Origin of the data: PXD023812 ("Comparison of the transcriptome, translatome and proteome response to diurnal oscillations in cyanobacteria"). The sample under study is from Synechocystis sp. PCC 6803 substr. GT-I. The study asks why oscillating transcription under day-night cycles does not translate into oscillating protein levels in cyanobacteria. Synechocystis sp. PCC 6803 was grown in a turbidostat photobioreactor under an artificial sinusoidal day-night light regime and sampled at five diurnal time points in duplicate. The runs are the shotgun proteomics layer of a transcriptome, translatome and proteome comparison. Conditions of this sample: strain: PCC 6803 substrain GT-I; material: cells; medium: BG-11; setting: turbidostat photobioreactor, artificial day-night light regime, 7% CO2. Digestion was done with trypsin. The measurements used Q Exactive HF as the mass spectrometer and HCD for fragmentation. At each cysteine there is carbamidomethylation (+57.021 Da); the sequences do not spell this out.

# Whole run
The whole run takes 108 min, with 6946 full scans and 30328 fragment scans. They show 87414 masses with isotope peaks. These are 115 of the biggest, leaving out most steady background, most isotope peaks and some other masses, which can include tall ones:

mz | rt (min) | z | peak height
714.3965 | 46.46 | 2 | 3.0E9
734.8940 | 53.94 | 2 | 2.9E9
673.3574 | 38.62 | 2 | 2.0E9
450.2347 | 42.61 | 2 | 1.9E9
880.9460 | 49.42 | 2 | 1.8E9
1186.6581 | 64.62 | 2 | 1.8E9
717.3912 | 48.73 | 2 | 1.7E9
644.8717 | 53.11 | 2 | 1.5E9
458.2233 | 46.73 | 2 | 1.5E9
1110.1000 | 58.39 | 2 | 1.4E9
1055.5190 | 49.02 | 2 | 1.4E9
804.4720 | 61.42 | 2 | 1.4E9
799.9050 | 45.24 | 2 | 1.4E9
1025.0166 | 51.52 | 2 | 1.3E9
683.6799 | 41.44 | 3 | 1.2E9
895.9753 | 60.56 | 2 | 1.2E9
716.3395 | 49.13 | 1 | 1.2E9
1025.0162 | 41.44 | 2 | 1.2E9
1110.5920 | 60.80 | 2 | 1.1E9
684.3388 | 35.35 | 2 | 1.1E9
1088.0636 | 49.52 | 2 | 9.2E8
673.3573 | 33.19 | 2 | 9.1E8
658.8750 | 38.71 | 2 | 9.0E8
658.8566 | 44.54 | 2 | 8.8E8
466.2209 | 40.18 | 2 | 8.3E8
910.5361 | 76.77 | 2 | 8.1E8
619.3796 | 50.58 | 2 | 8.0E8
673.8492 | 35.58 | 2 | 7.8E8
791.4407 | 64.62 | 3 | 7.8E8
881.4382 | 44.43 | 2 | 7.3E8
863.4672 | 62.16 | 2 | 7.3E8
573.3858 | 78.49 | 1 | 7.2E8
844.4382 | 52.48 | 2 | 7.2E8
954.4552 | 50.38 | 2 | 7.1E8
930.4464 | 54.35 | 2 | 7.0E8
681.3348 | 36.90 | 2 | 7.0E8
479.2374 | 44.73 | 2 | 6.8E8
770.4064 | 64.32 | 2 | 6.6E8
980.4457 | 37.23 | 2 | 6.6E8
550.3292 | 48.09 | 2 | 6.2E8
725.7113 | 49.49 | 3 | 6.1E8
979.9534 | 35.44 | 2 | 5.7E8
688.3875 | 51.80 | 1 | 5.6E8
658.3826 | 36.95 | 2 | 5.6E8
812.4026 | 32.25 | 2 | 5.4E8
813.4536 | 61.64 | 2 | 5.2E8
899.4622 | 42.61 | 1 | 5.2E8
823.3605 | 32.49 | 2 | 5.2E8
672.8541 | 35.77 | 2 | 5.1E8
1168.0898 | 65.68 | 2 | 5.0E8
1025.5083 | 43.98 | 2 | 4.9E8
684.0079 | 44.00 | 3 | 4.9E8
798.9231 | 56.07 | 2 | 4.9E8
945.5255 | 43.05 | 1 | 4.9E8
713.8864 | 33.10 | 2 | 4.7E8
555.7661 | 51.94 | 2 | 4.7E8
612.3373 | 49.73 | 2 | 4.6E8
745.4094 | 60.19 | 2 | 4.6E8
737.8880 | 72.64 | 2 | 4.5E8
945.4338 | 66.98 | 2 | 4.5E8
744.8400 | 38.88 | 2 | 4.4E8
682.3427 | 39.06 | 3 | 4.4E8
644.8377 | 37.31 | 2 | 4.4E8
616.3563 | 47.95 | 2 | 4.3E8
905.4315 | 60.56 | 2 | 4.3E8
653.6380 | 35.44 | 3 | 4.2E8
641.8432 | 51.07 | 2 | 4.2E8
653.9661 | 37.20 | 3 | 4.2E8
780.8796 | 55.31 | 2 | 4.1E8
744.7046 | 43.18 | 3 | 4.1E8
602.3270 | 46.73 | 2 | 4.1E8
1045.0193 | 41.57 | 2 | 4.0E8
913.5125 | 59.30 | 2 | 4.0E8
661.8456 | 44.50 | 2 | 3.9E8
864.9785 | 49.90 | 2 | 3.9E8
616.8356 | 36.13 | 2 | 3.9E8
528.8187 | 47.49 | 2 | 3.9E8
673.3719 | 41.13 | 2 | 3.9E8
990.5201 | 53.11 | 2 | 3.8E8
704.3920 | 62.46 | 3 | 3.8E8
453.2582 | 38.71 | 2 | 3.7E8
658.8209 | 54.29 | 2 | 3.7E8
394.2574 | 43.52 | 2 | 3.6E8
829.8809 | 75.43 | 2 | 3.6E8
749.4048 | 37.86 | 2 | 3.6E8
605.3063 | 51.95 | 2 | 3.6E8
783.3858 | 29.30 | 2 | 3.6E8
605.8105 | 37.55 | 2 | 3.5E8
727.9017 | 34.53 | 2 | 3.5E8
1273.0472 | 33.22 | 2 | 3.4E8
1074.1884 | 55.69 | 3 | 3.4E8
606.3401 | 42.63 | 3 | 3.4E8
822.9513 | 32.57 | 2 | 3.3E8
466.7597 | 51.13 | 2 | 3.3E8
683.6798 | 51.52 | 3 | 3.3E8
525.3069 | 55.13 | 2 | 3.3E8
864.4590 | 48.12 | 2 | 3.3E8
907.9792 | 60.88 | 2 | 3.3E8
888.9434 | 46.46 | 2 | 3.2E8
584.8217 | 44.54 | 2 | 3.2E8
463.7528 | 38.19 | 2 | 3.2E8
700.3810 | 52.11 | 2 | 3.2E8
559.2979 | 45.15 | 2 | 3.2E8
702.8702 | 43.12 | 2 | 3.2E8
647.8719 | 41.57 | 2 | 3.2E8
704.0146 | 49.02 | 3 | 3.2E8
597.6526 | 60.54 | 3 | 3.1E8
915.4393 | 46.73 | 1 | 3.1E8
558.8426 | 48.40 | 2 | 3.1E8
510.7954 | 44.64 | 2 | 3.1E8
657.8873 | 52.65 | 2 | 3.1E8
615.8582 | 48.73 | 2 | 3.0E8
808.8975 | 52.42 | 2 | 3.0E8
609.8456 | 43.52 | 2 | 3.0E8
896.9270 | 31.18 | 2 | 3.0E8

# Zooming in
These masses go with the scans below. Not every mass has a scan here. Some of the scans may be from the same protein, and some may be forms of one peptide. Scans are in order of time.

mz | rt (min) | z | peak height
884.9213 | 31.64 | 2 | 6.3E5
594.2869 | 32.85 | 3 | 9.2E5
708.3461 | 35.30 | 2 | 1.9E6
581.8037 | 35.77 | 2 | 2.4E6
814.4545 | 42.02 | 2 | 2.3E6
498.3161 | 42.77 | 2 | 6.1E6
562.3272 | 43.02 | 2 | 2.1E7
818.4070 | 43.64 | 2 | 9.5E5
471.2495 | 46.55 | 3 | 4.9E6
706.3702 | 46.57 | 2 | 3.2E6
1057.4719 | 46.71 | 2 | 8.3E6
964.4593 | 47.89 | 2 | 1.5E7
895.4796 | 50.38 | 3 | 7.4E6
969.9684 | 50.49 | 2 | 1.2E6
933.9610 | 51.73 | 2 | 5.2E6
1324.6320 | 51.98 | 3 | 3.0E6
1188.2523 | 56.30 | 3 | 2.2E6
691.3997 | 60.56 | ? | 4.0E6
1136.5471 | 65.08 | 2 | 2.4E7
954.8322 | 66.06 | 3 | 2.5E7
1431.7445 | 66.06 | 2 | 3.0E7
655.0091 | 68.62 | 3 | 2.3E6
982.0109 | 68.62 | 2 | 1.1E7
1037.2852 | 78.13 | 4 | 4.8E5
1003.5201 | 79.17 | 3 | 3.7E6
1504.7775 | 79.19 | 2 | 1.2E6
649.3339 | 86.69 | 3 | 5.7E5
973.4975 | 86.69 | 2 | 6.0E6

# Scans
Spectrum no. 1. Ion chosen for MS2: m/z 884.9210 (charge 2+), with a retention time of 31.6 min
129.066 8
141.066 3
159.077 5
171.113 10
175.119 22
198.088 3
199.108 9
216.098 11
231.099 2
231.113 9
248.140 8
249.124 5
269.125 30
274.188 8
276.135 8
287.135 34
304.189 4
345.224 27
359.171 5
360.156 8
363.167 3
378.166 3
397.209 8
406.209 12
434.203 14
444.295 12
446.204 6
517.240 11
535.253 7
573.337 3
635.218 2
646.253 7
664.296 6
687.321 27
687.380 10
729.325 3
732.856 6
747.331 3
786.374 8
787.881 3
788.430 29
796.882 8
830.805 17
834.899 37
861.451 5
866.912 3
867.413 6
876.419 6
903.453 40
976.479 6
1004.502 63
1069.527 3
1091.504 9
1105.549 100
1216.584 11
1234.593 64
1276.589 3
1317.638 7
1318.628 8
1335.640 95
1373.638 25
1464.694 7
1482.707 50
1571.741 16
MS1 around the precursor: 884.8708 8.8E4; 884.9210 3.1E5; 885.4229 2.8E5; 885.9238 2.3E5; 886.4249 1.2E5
Fragment assignments:
- 175.119: y1
- 274.188: y2
- 345.224: y3
- 444.295: y4
- 573.337: y5
- 687.380: y6
- 788.430: y7
- 903.453: y8
- 1004.502: y9
- 1105.549: y10
- 1234.593: y11
- 1335.640: y12
- 1482.707: y13
- 159.077: b2
- 287.135: b3
- 434.203: b4
- 535.253: b5
- 664.296: b6
- 1216.584: y11-H2O
- 1317.638: y12-H2O
- 1464.694: y13-H2O
- 732.856: y13-H2O^2
- 796.882: y14-H2O^2
- 141.066: b2-H2O
- 269.125: b3-H2O
- 517.240: b5-H2O
- 747.331: b7-H2O
- 406.209: a4
- 171.113: int(VA)
- 198.088: int(SQ-H2O)
- 216.098: int(SQ)
- 231.099: int(TE)
- 231.113: int(FT-H2O)
- 248.140: int(QF-CO)
- 249.124: int(FT)
- 276.135: int(QF)
- 360.156: int(FTE-H2O)
- 363.167: int(SQF)
- 378.166: int(FTE)
Interpretation: ASQFTETTDTNEVAVR
Conf.: 0.99
Could also be: none

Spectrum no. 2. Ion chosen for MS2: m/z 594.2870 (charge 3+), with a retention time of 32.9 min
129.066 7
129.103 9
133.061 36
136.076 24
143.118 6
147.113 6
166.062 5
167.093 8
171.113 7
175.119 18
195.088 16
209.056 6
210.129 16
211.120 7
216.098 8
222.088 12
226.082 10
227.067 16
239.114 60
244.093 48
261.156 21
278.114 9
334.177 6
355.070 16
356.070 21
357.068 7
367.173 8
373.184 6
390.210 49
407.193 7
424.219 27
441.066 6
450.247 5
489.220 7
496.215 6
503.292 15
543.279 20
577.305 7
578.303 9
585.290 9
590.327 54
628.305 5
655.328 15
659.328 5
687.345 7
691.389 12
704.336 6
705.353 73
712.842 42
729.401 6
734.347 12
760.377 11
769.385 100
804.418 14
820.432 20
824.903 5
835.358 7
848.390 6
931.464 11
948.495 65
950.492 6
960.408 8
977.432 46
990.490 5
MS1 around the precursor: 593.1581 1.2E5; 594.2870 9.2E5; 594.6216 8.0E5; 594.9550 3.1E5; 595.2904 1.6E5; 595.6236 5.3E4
Fragment assignments:
- 175.119: y1
- 390.210: y3
- 503.292: y4
- 590.327: y5
- 705.353: y6
- 804.418: y7
- 990.490: y9
- 655.328: y11^2
- 712.842: y12^2
- 769.385: y13^2
- 244.093: b2
- 628.305: b5
- 848.390: b7
- 977.432: b8
- 489.220: b8^2
- 373.184: y3-NH3
- 687.345: y6-H2O
- 760.377: y13-H2O^2
- 824.903: y14-NH3^2
- 226.082: b2-H2O
- 227.067: b2-NH3
- 960.408: b8-NH3
- 216.098: a2
- 136.076: imm. Y
Interpretation: DQLDRYGEVDSISQR
Conf.: 0.99
Could also be: none

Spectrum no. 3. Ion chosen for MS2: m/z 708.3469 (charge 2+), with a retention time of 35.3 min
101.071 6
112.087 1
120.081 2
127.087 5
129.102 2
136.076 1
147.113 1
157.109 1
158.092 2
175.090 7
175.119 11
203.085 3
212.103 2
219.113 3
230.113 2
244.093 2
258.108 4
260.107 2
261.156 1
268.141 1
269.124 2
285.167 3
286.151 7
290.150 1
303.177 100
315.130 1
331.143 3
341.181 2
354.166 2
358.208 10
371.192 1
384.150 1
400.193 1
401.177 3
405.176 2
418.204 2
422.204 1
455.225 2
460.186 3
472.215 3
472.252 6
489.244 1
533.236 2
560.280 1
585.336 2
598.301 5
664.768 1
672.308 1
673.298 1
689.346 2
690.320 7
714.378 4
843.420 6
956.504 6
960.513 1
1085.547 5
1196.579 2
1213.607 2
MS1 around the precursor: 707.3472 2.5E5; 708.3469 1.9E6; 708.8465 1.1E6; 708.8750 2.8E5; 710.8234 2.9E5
Fragment assignments:
- 147.113: y1
- 261.156: y2
- 358.208: y3
- 472.252: y4
- 585.336: y5
- 714.378: y6
- 843.420: y7
- 956.504: y8
- 1085.547: y9
- 1213.607: y10
- 203.085: b2
- 331.143: b3
- 460.186: b4
- 129.102: y1-H2O
- 341.181: y3-NH3
- 455.225: y4-NH3
- 1196.579: y10-NH3
- 598.301: y10-H2O^2
- 175.090: a2
- 371.192: int(QEL)
- 101.071: imm. Q
Interpretation: AMQELEEINPNK
Conf.: 0.99
Could also be: none

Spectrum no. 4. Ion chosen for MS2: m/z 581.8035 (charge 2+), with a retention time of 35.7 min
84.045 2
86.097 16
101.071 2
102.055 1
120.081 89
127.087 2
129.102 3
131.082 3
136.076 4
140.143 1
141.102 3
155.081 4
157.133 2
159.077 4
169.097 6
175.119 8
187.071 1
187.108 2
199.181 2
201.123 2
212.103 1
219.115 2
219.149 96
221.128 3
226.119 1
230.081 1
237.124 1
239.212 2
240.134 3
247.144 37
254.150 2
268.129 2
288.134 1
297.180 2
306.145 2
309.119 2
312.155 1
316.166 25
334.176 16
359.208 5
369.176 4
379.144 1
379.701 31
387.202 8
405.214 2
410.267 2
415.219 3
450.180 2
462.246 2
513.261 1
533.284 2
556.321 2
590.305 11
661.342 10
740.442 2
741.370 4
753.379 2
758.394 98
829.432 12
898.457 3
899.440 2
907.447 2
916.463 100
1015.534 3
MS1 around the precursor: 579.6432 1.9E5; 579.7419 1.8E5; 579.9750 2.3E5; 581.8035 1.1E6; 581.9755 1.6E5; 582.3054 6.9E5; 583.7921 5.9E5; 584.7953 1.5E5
Fragment assignments:
- 175.119: y1
- 462.246: y3
- 533.284: y4
- 590.305: y5
- 661.342: y6
- 758.394: y7
- 379.701: y7^2
- 829.432: y8
- 415.219: y8^2
- 916.463: y9
- 1015.534: y10
- 247.144: b2
- 334.176: b3
- 405.214: b4
- 741.370: y7-NH3
- 898.457: y9-H2O
- 899.440: y9-NH3
- 316.166: b3-H2O
- 387.202: b4-H2O
- 219.149: a2
- 131.082: int(SA-CO)
- 141.102: int(AP-CO)
- 159.077: int(SA)
- 169.097: int(AP)
- 187.108: int(VS)
- 226.119: int(PAG)
- 240.134: int(APA)
- 288.134: int(TW)
- 120.081: imm. F
Interpretation: FVSAPAGATWR
Conf.: 0.99
Could also be: none

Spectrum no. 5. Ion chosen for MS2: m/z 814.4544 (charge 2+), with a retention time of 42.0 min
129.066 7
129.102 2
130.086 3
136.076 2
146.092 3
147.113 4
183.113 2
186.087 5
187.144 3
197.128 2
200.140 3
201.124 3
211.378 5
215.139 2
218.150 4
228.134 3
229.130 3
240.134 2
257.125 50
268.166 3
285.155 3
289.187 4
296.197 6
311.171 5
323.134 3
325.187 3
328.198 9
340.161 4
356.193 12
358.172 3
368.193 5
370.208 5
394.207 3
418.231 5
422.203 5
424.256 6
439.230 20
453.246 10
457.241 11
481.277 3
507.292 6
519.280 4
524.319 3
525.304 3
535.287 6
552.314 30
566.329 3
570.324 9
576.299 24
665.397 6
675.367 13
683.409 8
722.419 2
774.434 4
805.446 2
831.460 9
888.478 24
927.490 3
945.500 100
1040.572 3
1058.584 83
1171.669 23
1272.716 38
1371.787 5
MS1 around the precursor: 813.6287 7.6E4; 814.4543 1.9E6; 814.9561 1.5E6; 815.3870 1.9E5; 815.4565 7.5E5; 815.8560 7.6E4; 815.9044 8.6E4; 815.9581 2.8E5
Fragment assignments:
- 147.113: y1
- 218.150: y2
- 289.187: y3
- 418.231: y4
- 519.280: y5
- 576.299: y6
- 675.367: y7
- 774.434: y8
- 831.460: y9
- 888.478: y10
- 945.500: y11
- 1058.584: y12
- 1171.669: y13
- 1272.716: y14
- 1371.787: y15
- 129.066: b2
- 257.125: b3
- 356.193: b4
- 457.241: b5
- 570.324: b6
- 683.409: b7
- 129.102: y1-H2O
- 130.086: y1-NH3
- 200.140: y2-H2O
- 201.124: y2-NH3
- 927.490: y11-H2O
- 1040.572: y12-H2O
- 439.230: b5-H2O
- 552.314: b6-H2O
- 665.397: b7-H2O
- 722.419: b8-H2O
- 229.130: a3
- 328.198: a4
- 805.446: precursor-H2O^2
- 186.087: int(GQ)
- 187.144: int(TI-CO)
- 197.128: int(TI-H2O)
- 215.139: int(TI)
- 228.134: int(QV)
- 285.155: int(GQV)
Interpretation: AGQVTILGGGVVGTEAAK
Conf.: 0.99
Could also be: none

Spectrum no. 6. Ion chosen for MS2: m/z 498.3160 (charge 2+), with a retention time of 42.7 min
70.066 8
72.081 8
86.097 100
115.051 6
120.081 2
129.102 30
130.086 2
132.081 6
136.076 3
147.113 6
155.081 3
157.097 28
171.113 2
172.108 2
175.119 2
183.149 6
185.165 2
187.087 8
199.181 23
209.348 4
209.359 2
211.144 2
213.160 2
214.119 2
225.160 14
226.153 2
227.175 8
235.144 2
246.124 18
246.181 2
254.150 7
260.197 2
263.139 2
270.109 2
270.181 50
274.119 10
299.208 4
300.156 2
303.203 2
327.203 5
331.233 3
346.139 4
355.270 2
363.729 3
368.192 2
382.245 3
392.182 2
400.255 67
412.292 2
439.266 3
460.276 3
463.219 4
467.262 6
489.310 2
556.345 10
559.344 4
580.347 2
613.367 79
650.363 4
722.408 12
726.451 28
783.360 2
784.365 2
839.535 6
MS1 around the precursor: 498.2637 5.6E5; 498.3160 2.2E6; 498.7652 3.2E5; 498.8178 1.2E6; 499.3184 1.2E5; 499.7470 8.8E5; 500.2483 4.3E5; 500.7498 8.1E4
Fragment assignments:
- 147.113: y1
- 246.181: y2
- 303.203: y3
- 400.255: y4
- 556.345: y6
- 613.367: y7
- 726.451: y8
- 363.729: y8^2
- 839.535: y9
- 157.097: b2
- 270.181: b3
- 130.086: y1-NH3
- 382.245: y4-H2O
- 129.102: a2
- 489.310: precursor-H2O^2
- 115.051: int(GG)
- 155.081: int(PG)
- 171.113: int(LG)
- 185.165: int(VL-CO)
- 199.181: int(LL-CO)
- 213.160: int(VL)
- 214.119: int(GGV)
- 227.175: int(LL)
- 254.150: int(GVP)
- 327.203: int(LGGV)
- 70.066: imm. P
- 72.081: imm. V
- 86.097: imm. L/I
Interpretation: GVLLGGVPGVK
Conf.: 0.99
Could also be: none

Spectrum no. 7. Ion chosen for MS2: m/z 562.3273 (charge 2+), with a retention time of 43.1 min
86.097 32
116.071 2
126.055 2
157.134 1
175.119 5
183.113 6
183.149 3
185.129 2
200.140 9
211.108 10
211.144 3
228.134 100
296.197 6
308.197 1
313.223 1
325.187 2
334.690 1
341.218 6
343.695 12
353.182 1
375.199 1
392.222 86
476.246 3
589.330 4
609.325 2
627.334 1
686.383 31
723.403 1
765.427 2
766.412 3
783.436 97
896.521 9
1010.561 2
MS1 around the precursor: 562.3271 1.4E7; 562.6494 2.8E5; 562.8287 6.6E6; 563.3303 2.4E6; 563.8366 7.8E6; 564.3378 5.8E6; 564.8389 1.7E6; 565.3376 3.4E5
Fragment assignments:
- 175.119: y1
- 375.199: y3
- 476.246: y4
- 589.330: y5
- 686.383: y6
- 343.695: y6^2
- 783.436: y7
- 392.222: y7^2
- 896.521: y8
- 1010.561: y9
- 228.134: b2
- 341.218: b3
- 334.690: y6-H2O^2
- 765.427: y7-H2O
- 766.412: y7-NH3
- 211.108: b2-NH3
- 200.140: a2
- 313.223: a3
- 183.149: int(IP-CO)
- 211.144: int(IP)
- 308.197: int(IPP)
- 325.187: int(NIP)
- 609.325: int(PPLTAE)
- 86.097: imm. L/I
Interpretation: LNIPPLTAER
Conf.: 0.99
Could also be: none

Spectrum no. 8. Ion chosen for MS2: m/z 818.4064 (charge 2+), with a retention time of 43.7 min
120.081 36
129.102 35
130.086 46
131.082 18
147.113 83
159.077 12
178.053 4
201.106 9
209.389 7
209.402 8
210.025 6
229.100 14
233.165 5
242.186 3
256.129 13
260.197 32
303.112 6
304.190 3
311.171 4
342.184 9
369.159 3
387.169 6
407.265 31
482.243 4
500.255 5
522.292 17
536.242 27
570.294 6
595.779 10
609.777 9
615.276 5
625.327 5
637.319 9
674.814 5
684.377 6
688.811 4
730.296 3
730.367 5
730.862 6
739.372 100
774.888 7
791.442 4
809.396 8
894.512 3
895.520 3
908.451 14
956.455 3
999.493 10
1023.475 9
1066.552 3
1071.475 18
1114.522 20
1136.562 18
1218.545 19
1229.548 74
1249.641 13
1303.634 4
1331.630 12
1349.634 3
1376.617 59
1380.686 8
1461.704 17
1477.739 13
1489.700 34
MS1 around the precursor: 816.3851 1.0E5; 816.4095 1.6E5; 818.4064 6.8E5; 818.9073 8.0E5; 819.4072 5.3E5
Fragment assignments:
- 147.113: y1
- 260.197: y2
- 407.265: y3
- 522.292: y4
- 637.319: y5
- 908.451: y7
- 1023.475: y8
- 1136.562: y9
- 1249.641: y10
- 625.327: y10^2
- 1380.686: y11
- 1477.739: y12
- 739.372: y12^2
- 774.888: y13^2
- 159.077: b2
- 256.129: b3
- 387.169: b4
- 500.255: b5
- 999.493: b9
- 1114.522: b10
- 1229.548: b11
- 615.276: b11^2
- 1376.617: b12
- 688.811: b12^2
- 1489.700: b13
- 129.102: y1-H2O
- 130.086: y1-NH3
- 242.186: y2-H2O
- 730.367: y12-H2O^2
- 730.862: y12-NH3^2
- 369.159: b4-H2O
- 482.243: b5-H2O
- 131.082: a2
- 1461.704: a13
- 809.396: precursor-H2O^2
- 201.106: int(PM-CO)
- 229.100: int(PM)
- 342.184: int(PML)
- 570.294: int(PMLLD)
- 120.081: imm. F
Interpretation: SAPMLLDRDDDFIK
Conf.: 0.99
Could also be: none

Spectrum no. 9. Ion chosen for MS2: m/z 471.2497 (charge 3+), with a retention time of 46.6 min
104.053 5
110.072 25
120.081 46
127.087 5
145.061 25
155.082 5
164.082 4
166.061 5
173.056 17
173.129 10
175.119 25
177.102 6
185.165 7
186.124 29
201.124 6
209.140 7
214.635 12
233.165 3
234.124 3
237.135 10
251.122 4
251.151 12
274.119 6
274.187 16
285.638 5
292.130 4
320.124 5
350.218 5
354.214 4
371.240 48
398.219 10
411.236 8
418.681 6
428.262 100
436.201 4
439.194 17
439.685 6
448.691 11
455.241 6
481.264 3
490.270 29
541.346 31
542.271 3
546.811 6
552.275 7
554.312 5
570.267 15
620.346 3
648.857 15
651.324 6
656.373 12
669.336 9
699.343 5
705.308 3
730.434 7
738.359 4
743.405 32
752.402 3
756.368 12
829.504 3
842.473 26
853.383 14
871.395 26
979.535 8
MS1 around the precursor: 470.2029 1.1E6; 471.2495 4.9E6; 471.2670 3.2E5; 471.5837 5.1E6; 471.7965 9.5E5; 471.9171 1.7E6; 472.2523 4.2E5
Fragment assignments:
- 175.119: y1
- 274.187: y2
- 371.240: y3
- 186.124: y3^2
- 428.262: y4
- 214.635: y4^2
- 541.346: y5
- 656.373: y6
- 743.405: y7
- 842.473: y8
- 979.535: y9
- 490.270: y9^2
- 546.811: y10^2
- 620.346: y11^2
- 648.857: y12^2
- 173.056: b2
- 320.124: b3
- 570.267: b5
- 285.638: b5^2
- 669.336: b6
- 756.368: b7
- 871.395: b8
- 436.201: b8^2
- 354.214: y3-NH3
- 411.236: y4-NH3
- 481.264: y9-H2O^2
- 651.324: b6-H2O
- 738.359: b7-H2O
- 853.383: b8-H2O
- 145.061: a2
- 292.130: a3
- 542.271: a5
- 127.087: int(GP-CO)
- 155.082: int(GP)
- 209.140: int(HV-CO)
- 237.135: int(HV)
- 251.151: int(IH)
- 350.218: int(IHV)
- 398.219: int(FIH)
- 439.194: int(HVSD)
- 455.241: int(GFIH)
- 110.072: imm. H
- 120.081: imm. F
Interpretation: N[Deamidated]GFIHVSDLGPVR
Conf.: 0.99
Could also be: none

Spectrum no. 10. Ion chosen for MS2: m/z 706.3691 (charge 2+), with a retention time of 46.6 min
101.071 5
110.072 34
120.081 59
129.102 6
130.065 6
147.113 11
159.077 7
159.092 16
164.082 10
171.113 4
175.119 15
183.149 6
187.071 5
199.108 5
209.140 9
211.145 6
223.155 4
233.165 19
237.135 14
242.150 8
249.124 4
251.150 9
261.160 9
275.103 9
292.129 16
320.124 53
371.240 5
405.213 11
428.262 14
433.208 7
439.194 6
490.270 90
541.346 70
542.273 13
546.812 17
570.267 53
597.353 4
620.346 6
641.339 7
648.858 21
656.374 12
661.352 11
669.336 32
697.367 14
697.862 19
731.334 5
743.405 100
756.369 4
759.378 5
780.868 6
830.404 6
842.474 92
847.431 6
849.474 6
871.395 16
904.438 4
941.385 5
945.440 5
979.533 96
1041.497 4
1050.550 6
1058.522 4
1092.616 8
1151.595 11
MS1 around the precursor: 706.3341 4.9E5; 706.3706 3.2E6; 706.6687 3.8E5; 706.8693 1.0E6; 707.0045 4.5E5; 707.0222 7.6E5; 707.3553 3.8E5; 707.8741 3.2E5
The same neutral mass as scan 9, in a different charge state and at about the same time. Recurring here: scan 9's y6, y7, y8, y9, y9^2, y10^2, y11^2 and y12^2.
Fragment assignments:
- 175.119: y1
- 371.240: y3
- 428.262: y4
- 541.346: y5
- 656.374: y6
- 743.405: y7
- 842.474: y8
- 979.533: y9
- 490.270: y9^2
- 1092.616: y10
- 546.812: y10^2
- 620.346: y11^2
- 648.858: y12^2
- 320.124: b3
- 433.208: b4
- 570.267: b5
- 669.336: b6
- 756.369: b7
- 871.395: b8
- 1041.497: b10
- 292.129: a3
- 405.213: a4
- 542.273: a5
- 641.339: a6
- 697.367: precursor-H2O^2
- 697.862: precursor-NH3^2
- 171.113: int(LG)
- 209.140: int(HV-CO)
- 223.155: int(IH-CO)
- 233.165: int(FI-CO)
- 237.135: int(HV)
- 251.150: int(IH)
- 261.160: int(FI)
- 439.194: int(HVSD)
- 110.072: imm. H
- 120.081: imm. F
Interpretation: N[Deamidated]GFIHVSDLGPVR
Conf.: 0.99
Could also be: none

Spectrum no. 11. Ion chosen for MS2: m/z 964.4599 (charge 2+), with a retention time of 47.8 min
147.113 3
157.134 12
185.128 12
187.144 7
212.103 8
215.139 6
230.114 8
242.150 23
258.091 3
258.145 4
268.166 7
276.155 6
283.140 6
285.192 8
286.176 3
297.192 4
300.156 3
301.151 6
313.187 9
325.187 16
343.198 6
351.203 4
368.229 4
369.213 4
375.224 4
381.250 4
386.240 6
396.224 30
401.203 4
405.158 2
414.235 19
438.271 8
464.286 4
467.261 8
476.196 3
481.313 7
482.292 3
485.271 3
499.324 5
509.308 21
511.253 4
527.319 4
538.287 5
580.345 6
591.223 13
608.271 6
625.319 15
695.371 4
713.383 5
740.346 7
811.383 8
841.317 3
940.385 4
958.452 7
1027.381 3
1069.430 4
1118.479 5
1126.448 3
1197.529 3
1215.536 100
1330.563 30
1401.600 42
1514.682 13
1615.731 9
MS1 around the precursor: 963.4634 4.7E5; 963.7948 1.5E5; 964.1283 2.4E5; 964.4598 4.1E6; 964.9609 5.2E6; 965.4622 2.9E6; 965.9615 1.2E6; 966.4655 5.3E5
Fragment assignments:
- 147.113: y1
- 276.155: y2
- 375.224: y3
- 538.287: y4
- 625.319: y5
- 740.346: y6
- 811.383: y7
- 958.452: y8
- 1118.479: y9
- 1215.536: y10
- 608.271: y10^2
- 1330.563: y11
- 1401.600: y12
- 1514.682: y13
- 1615.731: y14
- 185.128: b2
- 242.150: b3
- 313.187: b4
- 414.235: b5
- 527.319: b6
- 713.383: b8
- 258.145: y2-H2O
- 1197.529: y10-H2O
- 396.224: b5-H2O
- 509.308: b6-H2O
- 580.345: b7-H2O
- 695.371: b8-H2O
- 157.134: a2
- 285.192: a4
- 386.240: a5
- 499.324: a6
- 187.144: int(TI-CO)
- 212.103: int(GAT-H2O)
- 215.139: int(TI)
- 230.114: int(GAT)
- 258.091: int(PC)
- 268.166: int(ATI-H2O)
- 286.176: int(ATI)
- 300.156: int(IAD)
- 343.198: int(LGAT)
- 401.203: int(TIAD)
- 405.158: int(PCF)
- 476.196: int(PCFA)
- 591.223: int(PCFAD)
Interpretation: ALGATIADPCFADSYVEK
Conf.: 0.99
Could also be: none

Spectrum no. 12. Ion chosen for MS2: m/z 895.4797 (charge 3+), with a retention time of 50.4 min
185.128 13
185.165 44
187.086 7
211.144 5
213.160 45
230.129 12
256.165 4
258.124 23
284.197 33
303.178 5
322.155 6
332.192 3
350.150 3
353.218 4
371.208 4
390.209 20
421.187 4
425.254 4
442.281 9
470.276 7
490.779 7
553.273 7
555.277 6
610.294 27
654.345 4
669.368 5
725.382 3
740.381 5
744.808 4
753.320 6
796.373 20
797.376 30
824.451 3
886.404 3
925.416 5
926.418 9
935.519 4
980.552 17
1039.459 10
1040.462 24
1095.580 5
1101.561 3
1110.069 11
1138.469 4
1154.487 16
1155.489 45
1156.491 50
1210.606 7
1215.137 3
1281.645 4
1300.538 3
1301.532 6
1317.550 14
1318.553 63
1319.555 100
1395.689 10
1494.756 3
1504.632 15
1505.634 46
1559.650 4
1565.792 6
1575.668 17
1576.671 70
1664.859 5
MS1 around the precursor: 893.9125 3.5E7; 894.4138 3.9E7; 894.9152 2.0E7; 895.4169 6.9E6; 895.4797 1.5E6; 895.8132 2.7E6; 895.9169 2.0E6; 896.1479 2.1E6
Fragment assignments:
- 332.192: y3
- 669.368: y6
- 980.552: y9
- 490.779: y9^2
- 1095.580: y10
- 1210.606: y11
- 1281.645: y12
- 1395.689: y13
- 1494.756: y14
- 1565.792: y15
- 1664.859: y16
- 1110.069: y21^2
- 1215.137: y23^2
- 185.128: b2
- 256.165: b3
- 353.218: b4
- 1101.561: y21-NH3^2
Interpretation: AIAPLPENTIVAVNADDPTLSHLGQK
Conf.: 0.90
Could also be: none
Probably mixed in: VIAWYDNEWGYSQR [z=2] - b2 213.160, b3 284.197, y2 303.178, y3 390.209, b4 470.276, y4 553.273, y5 610.294, y6 796.373, y7 925.416, y8 1039.459, y9 1154.487, y10 1317.550

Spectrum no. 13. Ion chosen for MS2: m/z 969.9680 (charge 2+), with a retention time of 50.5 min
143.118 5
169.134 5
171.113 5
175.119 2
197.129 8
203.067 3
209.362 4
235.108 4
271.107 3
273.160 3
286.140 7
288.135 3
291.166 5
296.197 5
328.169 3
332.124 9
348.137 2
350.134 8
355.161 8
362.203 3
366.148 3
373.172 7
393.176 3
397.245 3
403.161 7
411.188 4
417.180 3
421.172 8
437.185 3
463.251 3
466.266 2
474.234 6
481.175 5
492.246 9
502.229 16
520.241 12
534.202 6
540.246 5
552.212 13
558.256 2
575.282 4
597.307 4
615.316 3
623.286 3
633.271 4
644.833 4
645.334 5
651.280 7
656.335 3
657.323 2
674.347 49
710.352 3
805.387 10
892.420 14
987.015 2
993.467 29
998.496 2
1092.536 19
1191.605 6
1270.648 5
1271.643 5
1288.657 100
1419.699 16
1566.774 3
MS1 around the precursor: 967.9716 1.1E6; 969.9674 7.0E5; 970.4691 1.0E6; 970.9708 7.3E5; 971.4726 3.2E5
Fragment assignments:
- 291.166: y3
- 362.203: y4
- 463.251: y5
- 674.347: y7
- 805.387: y8
- 892.420: y9
- 993.467: y10
- 1092.536: y11
- 1191.605: y12
- 1288.657: y13
- 644.833: y13^2
- 1419.699: y14
- 710.352: y14^2
- 1566.774: y15
- 171.113: b2
- 286.140: b3
- 373.172: b4
- 520.241: b5
- 651.280: b6
- 656.335: y7-H2O
- 657.323: y7-NH3
- 1270.648: y13-H2O
- 355.161: b4-H2O
- 502.229: b5-H2O
- 633.271: b6-H2O
- 143.118: a2
- 492.246: a5
- 623.286: a6
- 169.134: int(PV-CO)
- 197.129: int(PV)
- 203.067: int(DS)
- 235.108: int(SF)
- 296.197: int(PVV)
- 328.169: int(MPV)
- 332.124: int(DSF-H2O)
- 348.137: int(SFM-H2O)
- 350.134: int(DSF)
- 366.148: int(SFM)
- 397.245: int(PVVT)
- 417.180: int(TSMP)
- 481.175: int(DSFM)
- 615.316: int(PVVTSM)
- 645.334: y13^2 isotope
- 1271.643: y13-H2O isotope
Interpretation: AVDSFMPVVTSMPNTAGSK
Conf.: 0.99
Could also be: none

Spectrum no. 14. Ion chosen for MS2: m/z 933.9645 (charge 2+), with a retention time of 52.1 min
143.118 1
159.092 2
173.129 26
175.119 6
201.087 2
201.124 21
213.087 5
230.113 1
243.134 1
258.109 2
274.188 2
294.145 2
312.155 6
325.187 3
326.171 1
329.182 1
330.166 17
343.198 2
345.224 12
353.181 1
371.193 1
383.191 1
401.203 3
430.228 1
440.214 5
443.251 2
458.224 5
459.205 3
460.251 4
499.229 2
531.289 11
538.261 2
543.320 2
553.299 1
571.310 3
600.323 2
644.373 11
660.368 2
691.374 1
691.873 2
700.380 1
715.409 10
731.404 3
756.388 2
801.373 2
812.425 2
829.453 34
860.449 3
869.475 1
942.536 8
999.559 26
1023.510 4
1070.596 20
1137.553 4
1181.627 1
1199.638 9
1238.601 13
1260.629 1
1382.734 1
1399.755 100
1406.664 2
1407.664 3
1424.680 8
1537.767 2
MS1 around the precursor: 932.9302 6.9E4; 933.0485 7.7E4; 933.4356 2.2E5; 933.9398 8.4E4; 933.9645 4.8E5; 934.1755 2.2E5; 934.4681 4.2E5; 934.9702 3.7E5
Fragment assignments:
- 175.119: y1
- 660.368: y6
- 731.404: y7
- 860.449: y8
- 1023.510: y9
- 1137.553: y10
- 1238.601: y11
- 1424.680: y12
- 1537.767: y13
- 330.166: b3
- 443.251: b4
- 1406.664: y12-H2O
- 1407.664: y12-NH3
- 213.087: b2-H2O
- 312.155: b3-H2O
- 159.092: imm. W
Interpretation: ETVLWTNYEAATEIAR
Conf.: 0.99
Could also be: none

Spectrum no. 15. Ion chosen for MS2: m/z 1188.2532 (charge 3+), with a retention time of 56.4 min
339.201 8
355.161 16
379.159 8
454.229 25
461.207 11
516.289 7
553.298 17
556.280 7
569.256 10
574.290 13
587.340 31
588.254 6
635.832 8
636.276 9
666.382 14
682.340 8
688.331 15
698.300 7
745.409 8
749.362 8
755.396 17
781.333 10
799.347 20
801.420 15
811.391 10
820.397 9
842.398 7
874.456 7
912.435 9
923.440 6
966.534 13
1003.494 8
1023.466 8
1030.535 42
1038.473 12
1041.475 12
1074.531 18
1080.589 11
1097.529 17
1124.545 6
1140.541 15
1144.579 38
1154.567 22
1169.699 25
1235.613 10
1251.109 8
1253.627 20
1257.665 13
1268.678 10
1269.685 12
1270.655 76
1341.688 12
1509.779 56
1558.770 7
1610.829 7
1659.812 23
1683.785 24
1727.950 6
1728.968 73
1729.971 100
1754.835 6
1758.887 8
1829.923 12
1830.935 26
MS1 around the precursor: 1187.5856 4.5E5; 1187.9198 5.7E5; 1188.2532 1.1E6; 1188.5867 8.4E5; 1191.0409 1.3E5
Fragment assignments:
- 587.340: y5
- 745.409: y7
- 874.456: y8
- 1003.494: y9
- 1074.531: y10
- 1270.655: y12
- 635.832: y12^2
- 1341.688: y13
- 1509.779: y15
- 755.396: y15^2
- 1610.829: y16
- 1154.567: y22^2
- 1144.579: y32^3
- 588.254: b5
- 1041.475: b9
- 1140.541: b10
- 1253.627: b11
- 1097.529: y21-NH3^2
- 1023.466: b9-H2O
- 1235.613: b11-H2O
- 339.201: int(LPQ)
- 355.161: int(PEQ)
- 454.229: int(PEQV)
- 553.298: int(PEQVV)
- 569.256: int(PQLDD)
- 666.382: int(PEQVVL)
- 698.300: int(PQLDDE)
Interpretation: EETVEPEQVVLPQLDDETPAAPVAEESAPIETK selected as M+2
Conf.: 0.90
Could also be: none

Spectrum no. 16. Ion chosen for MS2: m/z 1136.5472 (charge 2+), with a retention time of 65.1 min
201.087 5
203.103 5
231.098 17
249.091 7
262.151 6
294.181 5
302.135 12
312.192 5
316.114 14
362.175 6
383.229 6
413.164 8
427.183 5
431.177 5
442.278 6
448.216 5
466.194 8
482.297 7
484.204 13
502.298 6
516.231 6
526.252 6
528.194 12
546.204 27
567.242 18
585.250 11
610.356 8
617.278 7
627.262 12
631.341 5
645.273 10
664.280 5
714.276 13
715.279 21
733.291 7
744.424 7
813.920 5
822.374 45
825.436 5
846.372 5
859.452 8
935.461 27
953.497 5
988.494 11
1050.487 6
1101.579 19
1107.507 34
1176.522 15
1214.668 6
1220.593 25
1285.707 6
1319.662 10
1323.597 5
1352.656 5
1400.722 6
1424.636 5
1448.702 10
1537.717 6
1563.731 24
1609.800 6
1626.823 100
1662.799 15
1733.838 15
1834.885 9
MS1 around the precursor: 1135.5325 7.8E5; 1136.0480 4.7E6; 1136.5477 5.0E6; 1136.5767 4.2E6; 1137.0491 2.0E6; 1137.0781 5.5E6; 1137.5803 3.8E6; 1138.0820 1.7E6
Fragment assignments:
- 502.298: y4
- 631.341: y5
- 744.424: y6
- 859.452: y7
- 988.494: y8
- 1101.579: y9
- 1214.668: y10
- 1285.707: y11
- 1400.722: y12
- 1626.823: y14
- 813.920: y14^2
- 231.098: b2
- 302.135: b3
- 431.177: b4
- 546.204: b5
- 645.273: b6
- 1609.800: y14-NH3
- 413.164: b4-H2O
- 528.194: b5-H2O
- 627.262: b6-H2O
- 203.103: a2
- 617.278: a6
- 316.114: int(AED)
- 526.252: int(PEDAI)
Interpretation: TEAEDVPEDAIIEDLENLQK selected as M+1
Conf.: 0.99
Could also be: none

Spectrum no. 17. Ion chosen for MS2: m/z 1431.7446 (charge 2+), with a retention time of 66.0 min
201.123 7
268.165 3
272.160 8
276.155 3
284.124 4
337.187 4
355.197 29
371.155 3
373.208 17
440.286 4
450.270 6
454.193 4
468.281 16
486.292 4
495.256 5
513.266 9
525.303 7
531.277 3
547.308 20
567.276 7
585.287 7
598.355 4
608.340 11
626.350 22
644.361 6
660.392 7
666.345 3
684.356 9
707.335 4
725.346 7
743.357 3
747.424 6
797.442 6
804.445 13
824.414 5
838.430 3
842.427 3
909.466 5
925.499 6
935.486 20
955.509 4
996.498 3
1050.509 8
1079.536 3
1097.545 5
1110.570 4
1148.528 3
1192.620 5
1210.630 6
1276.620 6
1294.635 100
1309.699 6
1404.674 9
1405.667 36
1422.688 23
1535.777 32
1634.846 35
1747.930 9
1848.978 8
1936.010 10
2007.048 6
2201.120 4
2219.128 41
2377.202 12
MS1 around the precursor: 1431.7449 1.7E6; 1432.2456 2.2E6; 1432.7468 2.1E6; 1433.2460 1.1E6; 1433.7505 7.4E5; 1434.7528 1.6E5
Fragment assignments:
- 276.155: y2
- 547.308: y5
- 660.392: y6
- 747.424: y7
- 804.445: y8
- 935.486: y9
- 1050.509: y10
- 1294.635: y12
- 1422.688: y13
- 1535.777: y14
- 1634.846: y15
- 1747.930: y16
- 1848.978: y17
- 1936.010: y18
- 2007.048: y19
- 2219.128: y21
- 2377.202: y23
- 201.123: b2
- 272.160: b3
- 373.208: b4
- 486.292: b5
- 644.361: b7
- 1276.620: y12-H2O
- 1404.674: y13-H2O
- 1405.667: y13-NH3
- 2201.120: y21-H2O
- 355.197: b4-H2O
- 468.281: b5-H2O
- 525.303: b6-H2O
- 626.350: b7-H2O
- 838.430: b9-H2O
- 909.466: b10-H2O
- 996.498: b11-H2O
- 1097.545: b12-H2O
- 1210.630: b13-H2O
- 1309.699: b14-H2O
- 284.124: int(PDA)
- 371.155: int(GTPD)
- 585.287: int(PDASTI)
Interpretation: SLATIGTPDASTIVIQPFDMGSIGTIEK
Conf.: 0.99
Could also be: none

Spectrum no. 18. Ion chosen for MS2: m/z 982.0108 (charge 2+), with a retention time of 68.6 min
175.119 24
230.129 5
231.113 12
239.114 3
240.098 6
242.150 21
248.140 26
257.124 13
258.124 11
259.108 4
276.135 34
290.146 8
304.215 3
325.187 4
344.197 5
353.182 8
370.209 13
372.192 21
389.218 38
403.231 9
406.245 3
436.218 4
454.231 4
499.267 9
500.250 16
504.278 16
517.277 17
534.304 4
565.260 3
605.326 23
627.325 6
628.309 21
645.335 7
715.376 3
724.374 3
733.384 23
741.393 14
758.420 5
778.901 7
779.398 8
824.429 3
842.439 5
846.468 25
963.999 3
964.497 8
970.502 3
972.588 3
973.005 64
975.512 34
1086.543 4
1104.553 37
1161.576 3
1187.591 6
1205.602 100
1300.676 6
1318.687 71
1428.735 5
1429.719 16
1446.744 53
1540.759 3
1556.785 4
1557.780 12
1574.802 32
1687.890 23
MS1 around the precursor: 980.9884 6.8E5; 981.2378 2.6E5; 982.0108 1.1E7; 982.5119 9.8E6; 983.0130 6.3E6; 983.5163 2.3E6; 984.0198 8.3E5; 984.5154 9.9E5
Fragment assignments:
- 175.119: y1
- 290.146: y2
- 403.231: y3
- 504.278: y4
- 605.326: y5
- 733.384: y6
- 846.468: y7
- 975.512: y8
- 1104.553: y9
- 1205.602: y10
- 1318.687: y11
- 1446.744: y12
- 1574.802: y13
- 1687.890: y14
- 276.135: b2
- 389.218: b3
- 517.277: b4
- 645.335: b5
- 758.420: b6
- 715.376: y6-H2O
- 1086.543: y9-H2O
- 1187.591: y10-H2O
- 1300.676: y11-H2O
- 1428.735: y12-H2O
- 1429.719: y12-NH3
- 1556.785: y13-H2O
- 1557.780: y13-NH3
- 778.901: y13-H2O^2
- 779.398: y13-NH3^2
- 258.124: b2-H2O
- 259.108: b2-NH3
- 372.192: b3-NH3
- 499.267: b4-H2O
- 500.250: b4-NH3
- 627.325: b5-H2O
- 628.309: b5-NH3
- 741.393: b6-NH3
- 842.439: b7-NH3
- 970.502: b8-H2O
- 248.140: a2
- 973.005: precursor-H2O^2
- 242.150: int(LQ)
- 257.124: int(QQ)
- 370.209: int(LQQ)
Interpretation: QFLQQLTEELQTTLDR
Conf.: 0.99
Could also be: none

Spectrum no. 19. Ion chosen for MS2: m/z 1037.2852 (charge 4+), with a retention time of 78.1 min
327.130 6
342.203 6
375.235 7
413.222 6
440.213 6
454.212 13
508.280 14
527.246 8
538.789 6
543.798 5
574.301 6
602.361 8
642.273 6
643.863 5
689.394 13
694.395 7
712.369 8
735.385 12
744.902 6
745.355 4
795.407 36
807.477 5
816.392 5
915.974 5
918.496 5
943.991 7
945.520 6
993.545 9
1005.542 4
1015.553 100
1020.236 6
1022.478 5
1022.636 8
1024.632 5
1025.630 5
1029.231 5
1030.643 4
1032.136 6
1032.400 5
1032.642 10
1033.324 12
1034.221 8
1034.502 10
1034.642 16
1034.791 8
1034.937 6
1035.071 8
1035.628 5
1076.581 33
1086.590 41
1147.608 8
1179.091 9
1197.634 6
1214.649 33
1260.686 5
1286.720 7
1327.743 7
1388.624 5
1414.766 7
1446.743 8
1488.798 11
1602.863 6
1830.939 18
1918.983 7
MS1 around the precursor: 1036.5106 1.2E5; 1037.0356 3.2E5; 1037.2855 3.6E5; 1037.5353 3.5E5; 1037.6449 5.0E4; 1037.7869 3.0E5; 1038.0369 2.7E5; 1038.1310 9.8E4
Fragment assignments:
- 375.235: y3
- 602.361: y6
- 689.394: y7
- 918.496: y9
- 1015.553: y10
- 508.280: y10^2
- 1086.590: y11
- 543.798: y11^2
- 1214.649: y12
- 1327.743: y13
- 1414.766: y14
- 1830.939: y18
- 915.974: y18^2
- 1179.091: y23^2
- 342.203: b3
- 795.407: b7
- 1005.542: b9
- 1076.581: b10
- 1286.720: b12
- 1488.798: b14
- 327.130: int(PDN)
- 413.222: int(APLM)
- 440.213: int(PDNL)
- 454.212: int(PPMQ)
- 527.246: int(PDNLS)
Interpretation: VELPPMQPLAPLMAIADPDNLSPMSTSIQAPTQSGGLSLR selected as M+2
Conf.: 0.90
Could also be: none

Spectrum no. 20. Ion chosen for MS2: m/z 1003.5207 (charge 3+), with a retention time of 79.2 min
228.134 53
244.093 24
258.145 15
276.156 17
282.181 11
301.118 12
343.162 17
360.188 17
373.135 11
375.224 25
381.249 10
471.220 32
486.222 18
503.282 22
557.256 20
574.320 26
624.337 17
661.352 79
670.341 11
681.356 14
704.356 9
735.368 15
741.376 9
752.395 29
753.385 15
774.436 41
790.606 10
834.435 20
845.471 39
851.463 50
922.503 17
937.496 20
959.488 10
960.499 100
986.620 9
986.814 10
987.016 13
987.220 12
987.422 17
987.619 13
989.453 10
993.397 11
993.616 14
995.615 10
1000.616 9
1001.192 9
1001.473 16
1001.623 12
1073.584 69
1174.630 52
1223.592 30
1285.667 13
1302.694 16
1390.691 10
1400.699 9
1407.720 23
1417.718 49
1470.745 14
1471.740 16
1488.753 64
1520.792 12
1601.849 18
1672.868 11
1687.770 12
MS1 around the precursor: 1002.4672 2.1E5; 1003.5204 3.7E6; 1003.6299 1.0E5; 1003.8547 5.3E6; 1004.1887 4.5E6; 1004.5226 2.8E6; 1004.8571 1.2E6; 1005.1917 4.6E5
Fragment assignments:
- 276.156: y2
- 375.224: y3
- 503.282: y4
- 574.320: y5
- 661.352: y6
- 774.436: y7
- 845.471: y8
- 960.499: y9
- 1073.584: y10
- 1174.630: y11
- 1302.694: y12
- 1417.718: y13
- 1488.753: y14
- 1601.849: y15
- 1672.868: y16
- 228.134: b2
- 343.162: b3
- 471.220: b4
- 681.356: b6
- 752.395: b7
- 851.463: b8
- 922.503: b9
- 1223.592: b12
- 1407.720: b14
- 1520.792: b15
- 258.145: y2-H2O
- 1285.667: y12-NH3
- 1400.699: y13-NH3
- 1470.745: y14-H2O
- 1471.740: y14-NH3
- 735.368: b7-NH3
- 834.435: b8-NH3
- 1390.691: b14-NH3
- 244.093: int(DQ)
- 282.181: int(PLA)
- 373.135: int(AGDE)
- 381.249: int(PLAV)
Interpretation: NLDQPLAVAGDELAIADQTIDALSAQVEK
Conf.: 0.99
Could also be: none

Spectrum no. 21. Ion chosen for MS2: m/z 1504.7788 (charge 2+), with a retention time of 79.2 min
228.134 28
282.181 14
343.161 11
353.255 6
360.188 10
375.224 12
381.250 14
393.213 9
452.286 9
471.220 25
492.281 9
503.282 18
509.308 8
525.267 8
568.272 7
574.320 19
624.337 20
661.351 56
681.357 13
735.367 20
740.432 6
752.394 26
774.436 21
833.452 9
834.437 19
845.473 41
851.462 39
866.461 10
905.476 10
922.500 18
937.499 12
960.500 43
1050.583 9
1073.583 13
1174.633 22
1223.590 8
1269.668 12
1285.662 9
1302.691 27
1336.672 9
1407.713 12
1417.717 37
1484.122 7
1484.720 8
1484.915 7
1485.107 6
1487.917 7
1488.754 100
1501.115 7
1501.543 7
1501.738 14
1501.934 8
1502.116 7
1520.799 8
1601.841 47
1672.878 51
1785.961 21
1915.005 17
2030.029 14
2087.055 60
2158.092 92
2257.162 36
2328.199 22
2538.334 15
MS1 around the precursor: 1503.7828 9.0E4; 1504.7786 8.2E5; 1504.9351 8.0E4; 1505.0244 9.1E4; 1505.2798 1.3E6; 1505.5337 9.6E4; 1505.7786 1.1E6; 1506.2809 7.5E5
Same neutral mass as scan 20, in a different charge state and at about the same time. Shared peaks include scan 20's y9, y10, y11, y12, y13, y14, y15 and y16.
Fragment assignments:
- 375.224: y3
- 503.282: y4
- 574.320: y5
- 661.351: y6
- 774.436: y7
- 845.473: y8
- 960.500: y9
- 1073.583: y10
- 1174.633: y11
- 1302.691: y12
- 1417.717: y13
- 1488.754: y14
- 1601.841: y15
- 1672.878: y16
- 1785.961: y17
- 1915.005: y18
- 2030.029: y19
- 2087.055: y20
- 2158.092: y21
- 2257.162: y22
- 2328.199: y23
- 2538.334: y25
- 1269.668: y25^2
- 228.134: b2
- 343.161: b3
- 471.220: b4
- 568.272: b5
- 681.357: b6
- 752.394: b7
- 851.462: b8
- 922.500: b9
- 1223.590: b12
- 1336.672: b13
- 1407.713: b14
- 1520.799: b15
- 1285.662: y12-NH3
- 735.367: b7-NH3
- 833.452: b8-H2O
- 834.437: b8-NH3
- 905.476: b9-NH3
- 282.181: int(PLA)
- 381.250: int(PLAV)
- 452.286: int(PLAVA)
- 509.308: int(PLAVAG)
Interpretation: NLDQPLAVAGDELAIADQTIDALSAQVEK
Conf.: 0.99
Could also be: none

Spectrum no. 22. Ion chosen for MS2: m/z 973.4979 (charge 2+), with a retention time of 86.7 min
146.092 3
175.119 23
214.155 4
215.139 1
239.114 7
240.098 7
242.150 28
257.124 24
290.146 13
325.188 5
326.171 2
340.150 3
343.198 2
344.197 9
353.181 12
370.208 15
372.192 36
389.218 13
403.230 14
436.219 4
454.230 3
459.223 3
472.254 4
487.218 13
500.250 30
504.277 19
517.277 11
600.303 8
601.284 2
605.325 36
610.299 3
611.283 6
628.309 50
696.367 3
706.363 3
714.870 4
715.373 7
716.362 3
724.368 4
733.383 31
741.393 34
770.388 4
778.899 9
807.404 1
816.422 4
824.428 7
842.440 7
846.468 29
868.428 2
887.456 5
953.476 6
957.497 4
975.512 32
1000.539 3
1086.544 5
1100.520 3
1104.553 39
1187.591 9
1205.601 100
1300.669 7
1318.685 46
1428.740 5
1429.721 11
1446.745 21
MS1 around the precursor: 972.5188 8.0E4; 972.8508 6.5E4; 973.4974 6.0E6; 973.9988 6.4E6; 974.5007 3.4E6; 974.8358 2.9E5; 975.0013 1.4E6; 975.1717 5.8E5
Relative to scan 18, the neutral mass is about 17.03 Da lighter. The peaks in common include that scan's y5, y6, y7, y8, y9, y10, y11 and y12. Moved by the same mass: that scan's b3 to 372.192, b4 to 500.250, b5 to 628.309, b6 to 741.393.
Fragment assignments:
- 175.119: y1
- 290.146: y2
- 403.230: y3
- 504.277: y4
- 605.325: y5
- 733.383: y6
- 846.468: y7
- 975.512: y8
- 1104.553: y9
- 1205.601: y10
- 1318.685: y11
- 1446.745: y12
- 372.192: b3
- 500.250: b4
- 628.309: b5
- 741.393: b6
- 842.440: b7
- 1100.520: b9
- 715.373: y6-H2O
- 716.362: y6-NH3
- 957.497: y8-H2O
- 1086.544: y9-H2O
- 1187.591: y10-H2O
- 1300.669: y11-H2O
- 1428.740: y12-H2O
- 1429.721: y12-NH3
- 714.870: y12-H2O^2
- 778.899: y13-H2O^2
- 610.299: b5-H2O
- 611.283: b5-NH3
- 724.368: b6-NH3
- 824.428: b7-H2O
- 953.476: b8-H2O
- 344.197: a3
- 472.254: a4
- 214.155: int(LQ-CO)
- 215.139: int(LT)
- 242.150: int(LQ)
- 257.124: int(QQ)
- 325.188: int(QLT-H2O)
- 343.198: int(QLT)
- 370.208: int(LQQ)
- 389.218: int(FLQ)
- 517.277: int(FLQQ)
Interpretation: [Gln->pyro-Glu]-QFLQQLTEELQTTLDR
Conf.: 0.99
Could also be: none

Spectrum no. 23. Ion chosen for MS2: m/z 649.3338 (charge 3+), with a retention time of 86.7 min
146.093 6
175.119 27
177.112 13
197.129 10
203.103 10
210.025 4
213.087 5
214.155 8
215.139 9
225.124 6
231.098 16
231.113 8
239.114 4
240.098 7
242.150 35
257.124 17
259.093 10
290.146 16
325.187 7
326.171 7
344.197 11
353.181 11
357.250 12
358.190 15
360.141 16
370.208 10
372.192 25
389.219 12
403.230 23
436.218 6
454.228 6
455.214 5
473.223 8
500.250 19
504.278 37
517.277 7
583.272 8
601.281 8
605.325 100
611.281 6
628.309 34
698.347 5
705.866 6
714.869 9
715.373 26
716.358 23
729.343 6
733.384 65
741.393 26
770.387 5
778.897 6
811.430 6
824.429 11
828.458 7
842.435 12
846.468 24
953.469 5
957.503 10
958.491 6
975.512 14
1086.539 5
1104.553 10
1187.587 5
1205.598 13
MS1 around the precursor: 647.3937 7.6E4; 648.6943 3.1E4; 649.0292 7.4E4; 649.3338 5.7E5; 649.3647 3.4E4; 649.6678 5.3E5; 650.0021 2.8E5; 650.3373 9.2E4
The same neutral mass as scan 22, at another charge and at about the same time. Recurring here: that scan's y3, y4, y5, y6, y7, y8, y9 and y10.
Fragment assignments:
- 175.119: y1
- 290.146: y2
- 403.230: y3
- 504.278: y4
- 605.325: y5
- 733.384: y6
- 846.468: y7
- 975.512: y8
- 1104.553: y9
- 1205.598: y10
- 372.192: b3
- 500.250: b4
- 628.309: b5
- 741.393: b6
- 842.435: b7
- 715.373: y6-H2O
- 716.358: y6-NH3
- 358.190: y6-H2O^2
- 828.458: y7-H2O
- 957.503: y8-H2O
- 958.491: y8-NH3
- 1086.539: y9-H2O
- 1187.587: y10-H2O
- 714.869: y12-H2O^2
- 778.897: y13-H2O^2
- 611.281: b5-NH3
- 824.429: b7-H2O
- 953.469: b8-H2O
- 231.113: a2
- 344.197: a3
- 197.129: int(LT-H2O)
- 203.103: int(TT)
- 213.087: int(TE-H2O)
- 214.155: int(LQ-CO)
- 215.139: int(LT)
- 231.098: int(TE)
- 242.150: int(LQ)
- 257.124: int(QQ)
- 259.093: int(EE)
- 360.141: int(TEE)
- 370.208: int(LQQ)
- 389.219: int(FLQ)
- 473.223: int(LTEE)
- 517.277: int(FLQQ)
Interpretation: [Gln->pyro-Glu]-QFLQQLTEELQTTLDR
Conf.: 0.99
Could also be: none

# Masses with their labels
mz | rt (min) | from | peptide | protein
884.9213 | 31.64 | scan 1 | ASQFTETTDTNEVAVR | sll0041
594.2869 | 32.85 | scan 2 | DQLDRYGEVDSISQR | murT
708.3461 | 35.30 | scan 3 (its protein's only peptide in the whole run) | AMQELEEINPNK | Spore maturation protein B (P72784) (rests on one peptide)
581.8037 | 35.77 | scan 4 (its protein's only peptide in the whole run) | FVSAPAGATWR | Slr0878 protein (P73559) (rests on one peptide)
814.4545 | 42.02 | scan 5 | AGQVTILGGGVVGTEAAK | Alanine dehydrogenase (P72775)
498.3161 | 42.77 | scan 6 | GVLLGGVPGVK | Alanine dehydrogenase (P72775)
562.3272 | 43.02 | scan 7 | LNIPPLTAER | frr
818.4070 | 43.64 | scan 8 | SAPMLLDRDDDFIK | rne
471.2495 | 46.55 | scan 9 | N[Deamidated]GFIHVSDLGPVR | rne
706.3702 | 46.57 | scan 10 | N[Deamidated]GFIHVSDLGPVR | rne
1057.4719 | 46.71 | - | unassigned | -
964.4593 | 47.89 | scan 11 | ALGATIADPCFADSYVEK | sll0041
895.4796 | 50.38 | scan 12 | AIAPLPENTIVAVNADDPTLSHLGQK | murT
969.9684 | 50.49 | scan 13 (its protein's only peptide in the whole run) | AVDSFMPVVTSMPNTAGSK | Slr1597 protein (P72976) (rests on one peptide)
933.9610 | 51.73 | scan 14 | ETVLWTNYEAATEIAR | rne
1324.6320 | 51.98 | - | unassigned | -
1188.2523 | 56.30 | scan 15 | EETVEPEQVVLPQLDDETPAAPVAEESAPIETK selected as M+2 | rne
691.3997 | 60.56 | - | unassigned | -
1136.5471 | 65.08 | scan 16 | TEAEDVPEDAIIEDLENLQK selected as M+1 | rne
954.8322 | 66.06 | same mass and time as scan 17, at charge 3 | SLATIGTPDASTIVIQPFDMGSIGTIEK | frr
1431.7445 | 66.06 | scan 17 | SLATIGTPDASTIVIQPFDMGSIGTIEK | frr
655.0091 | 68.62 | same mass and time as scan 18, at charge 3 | QFLQQLTEELQTTLDR | sll0041
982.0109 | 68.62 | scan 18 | QFLQQLTEELQTTLDR | sll0041
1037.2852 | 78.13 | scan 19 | VELPPMQPLAPLMAIADPDNLSPMSTSIQAPTQSGGLSLR selected as M+2 | sll0041
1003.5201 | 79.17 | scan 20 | NLDQPLAVAGDELAIADQTIDALSAQVEK | sll0041
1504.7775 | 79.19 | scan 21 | NLDQPLAVAGDELAIADQTIDALSAQVEK | sll0041
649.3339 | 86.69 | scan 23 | [Gln->pyro-Glu]-QFLQQLTEELQTTLDR | sll0041
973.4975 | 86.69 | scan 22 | [Gln->pyro-Glu]-QFLQQLTEELQTTLDR | sll0041

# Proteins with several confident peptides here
- Scans 1, 11, 18, 19, 20, 21, 22 and 23: 5 peptides of Putative methyl-accepting chemotaxis protein sll0041 (sll0041, Q55445). These scans cover residues 158-197, 286-314, 465-480, 555-572 and 728-743 of its 1000 residues.
- Scans 2 and 12: 2 peptides of Lipid II isoglutaminyl synthase (glutamine-hydrolyzing) subunit MurT (murT, P74303). These scans cover residues 149-163 and 167-192 of its 459 residues.
- Scans 5 and 6: 2 peptides of Alanine dehydrogenase (sll1682, P72775). These scans cover residues 156-184 of its 360 residues.
- Scans 7 and 17: 2 peptides of Ribosome-recycling factor (frr, P74456). These scans cover residues 50-77 and 97-106 of its 182 residues.
- Scans 8, 9, 10, 14, 15 and 16: 5 peptides of Ribonuclease E (rne, P72656). These scans cover residues 62-74, 161-180, 193-206, 310-325 and 629-661 of its 674 residues.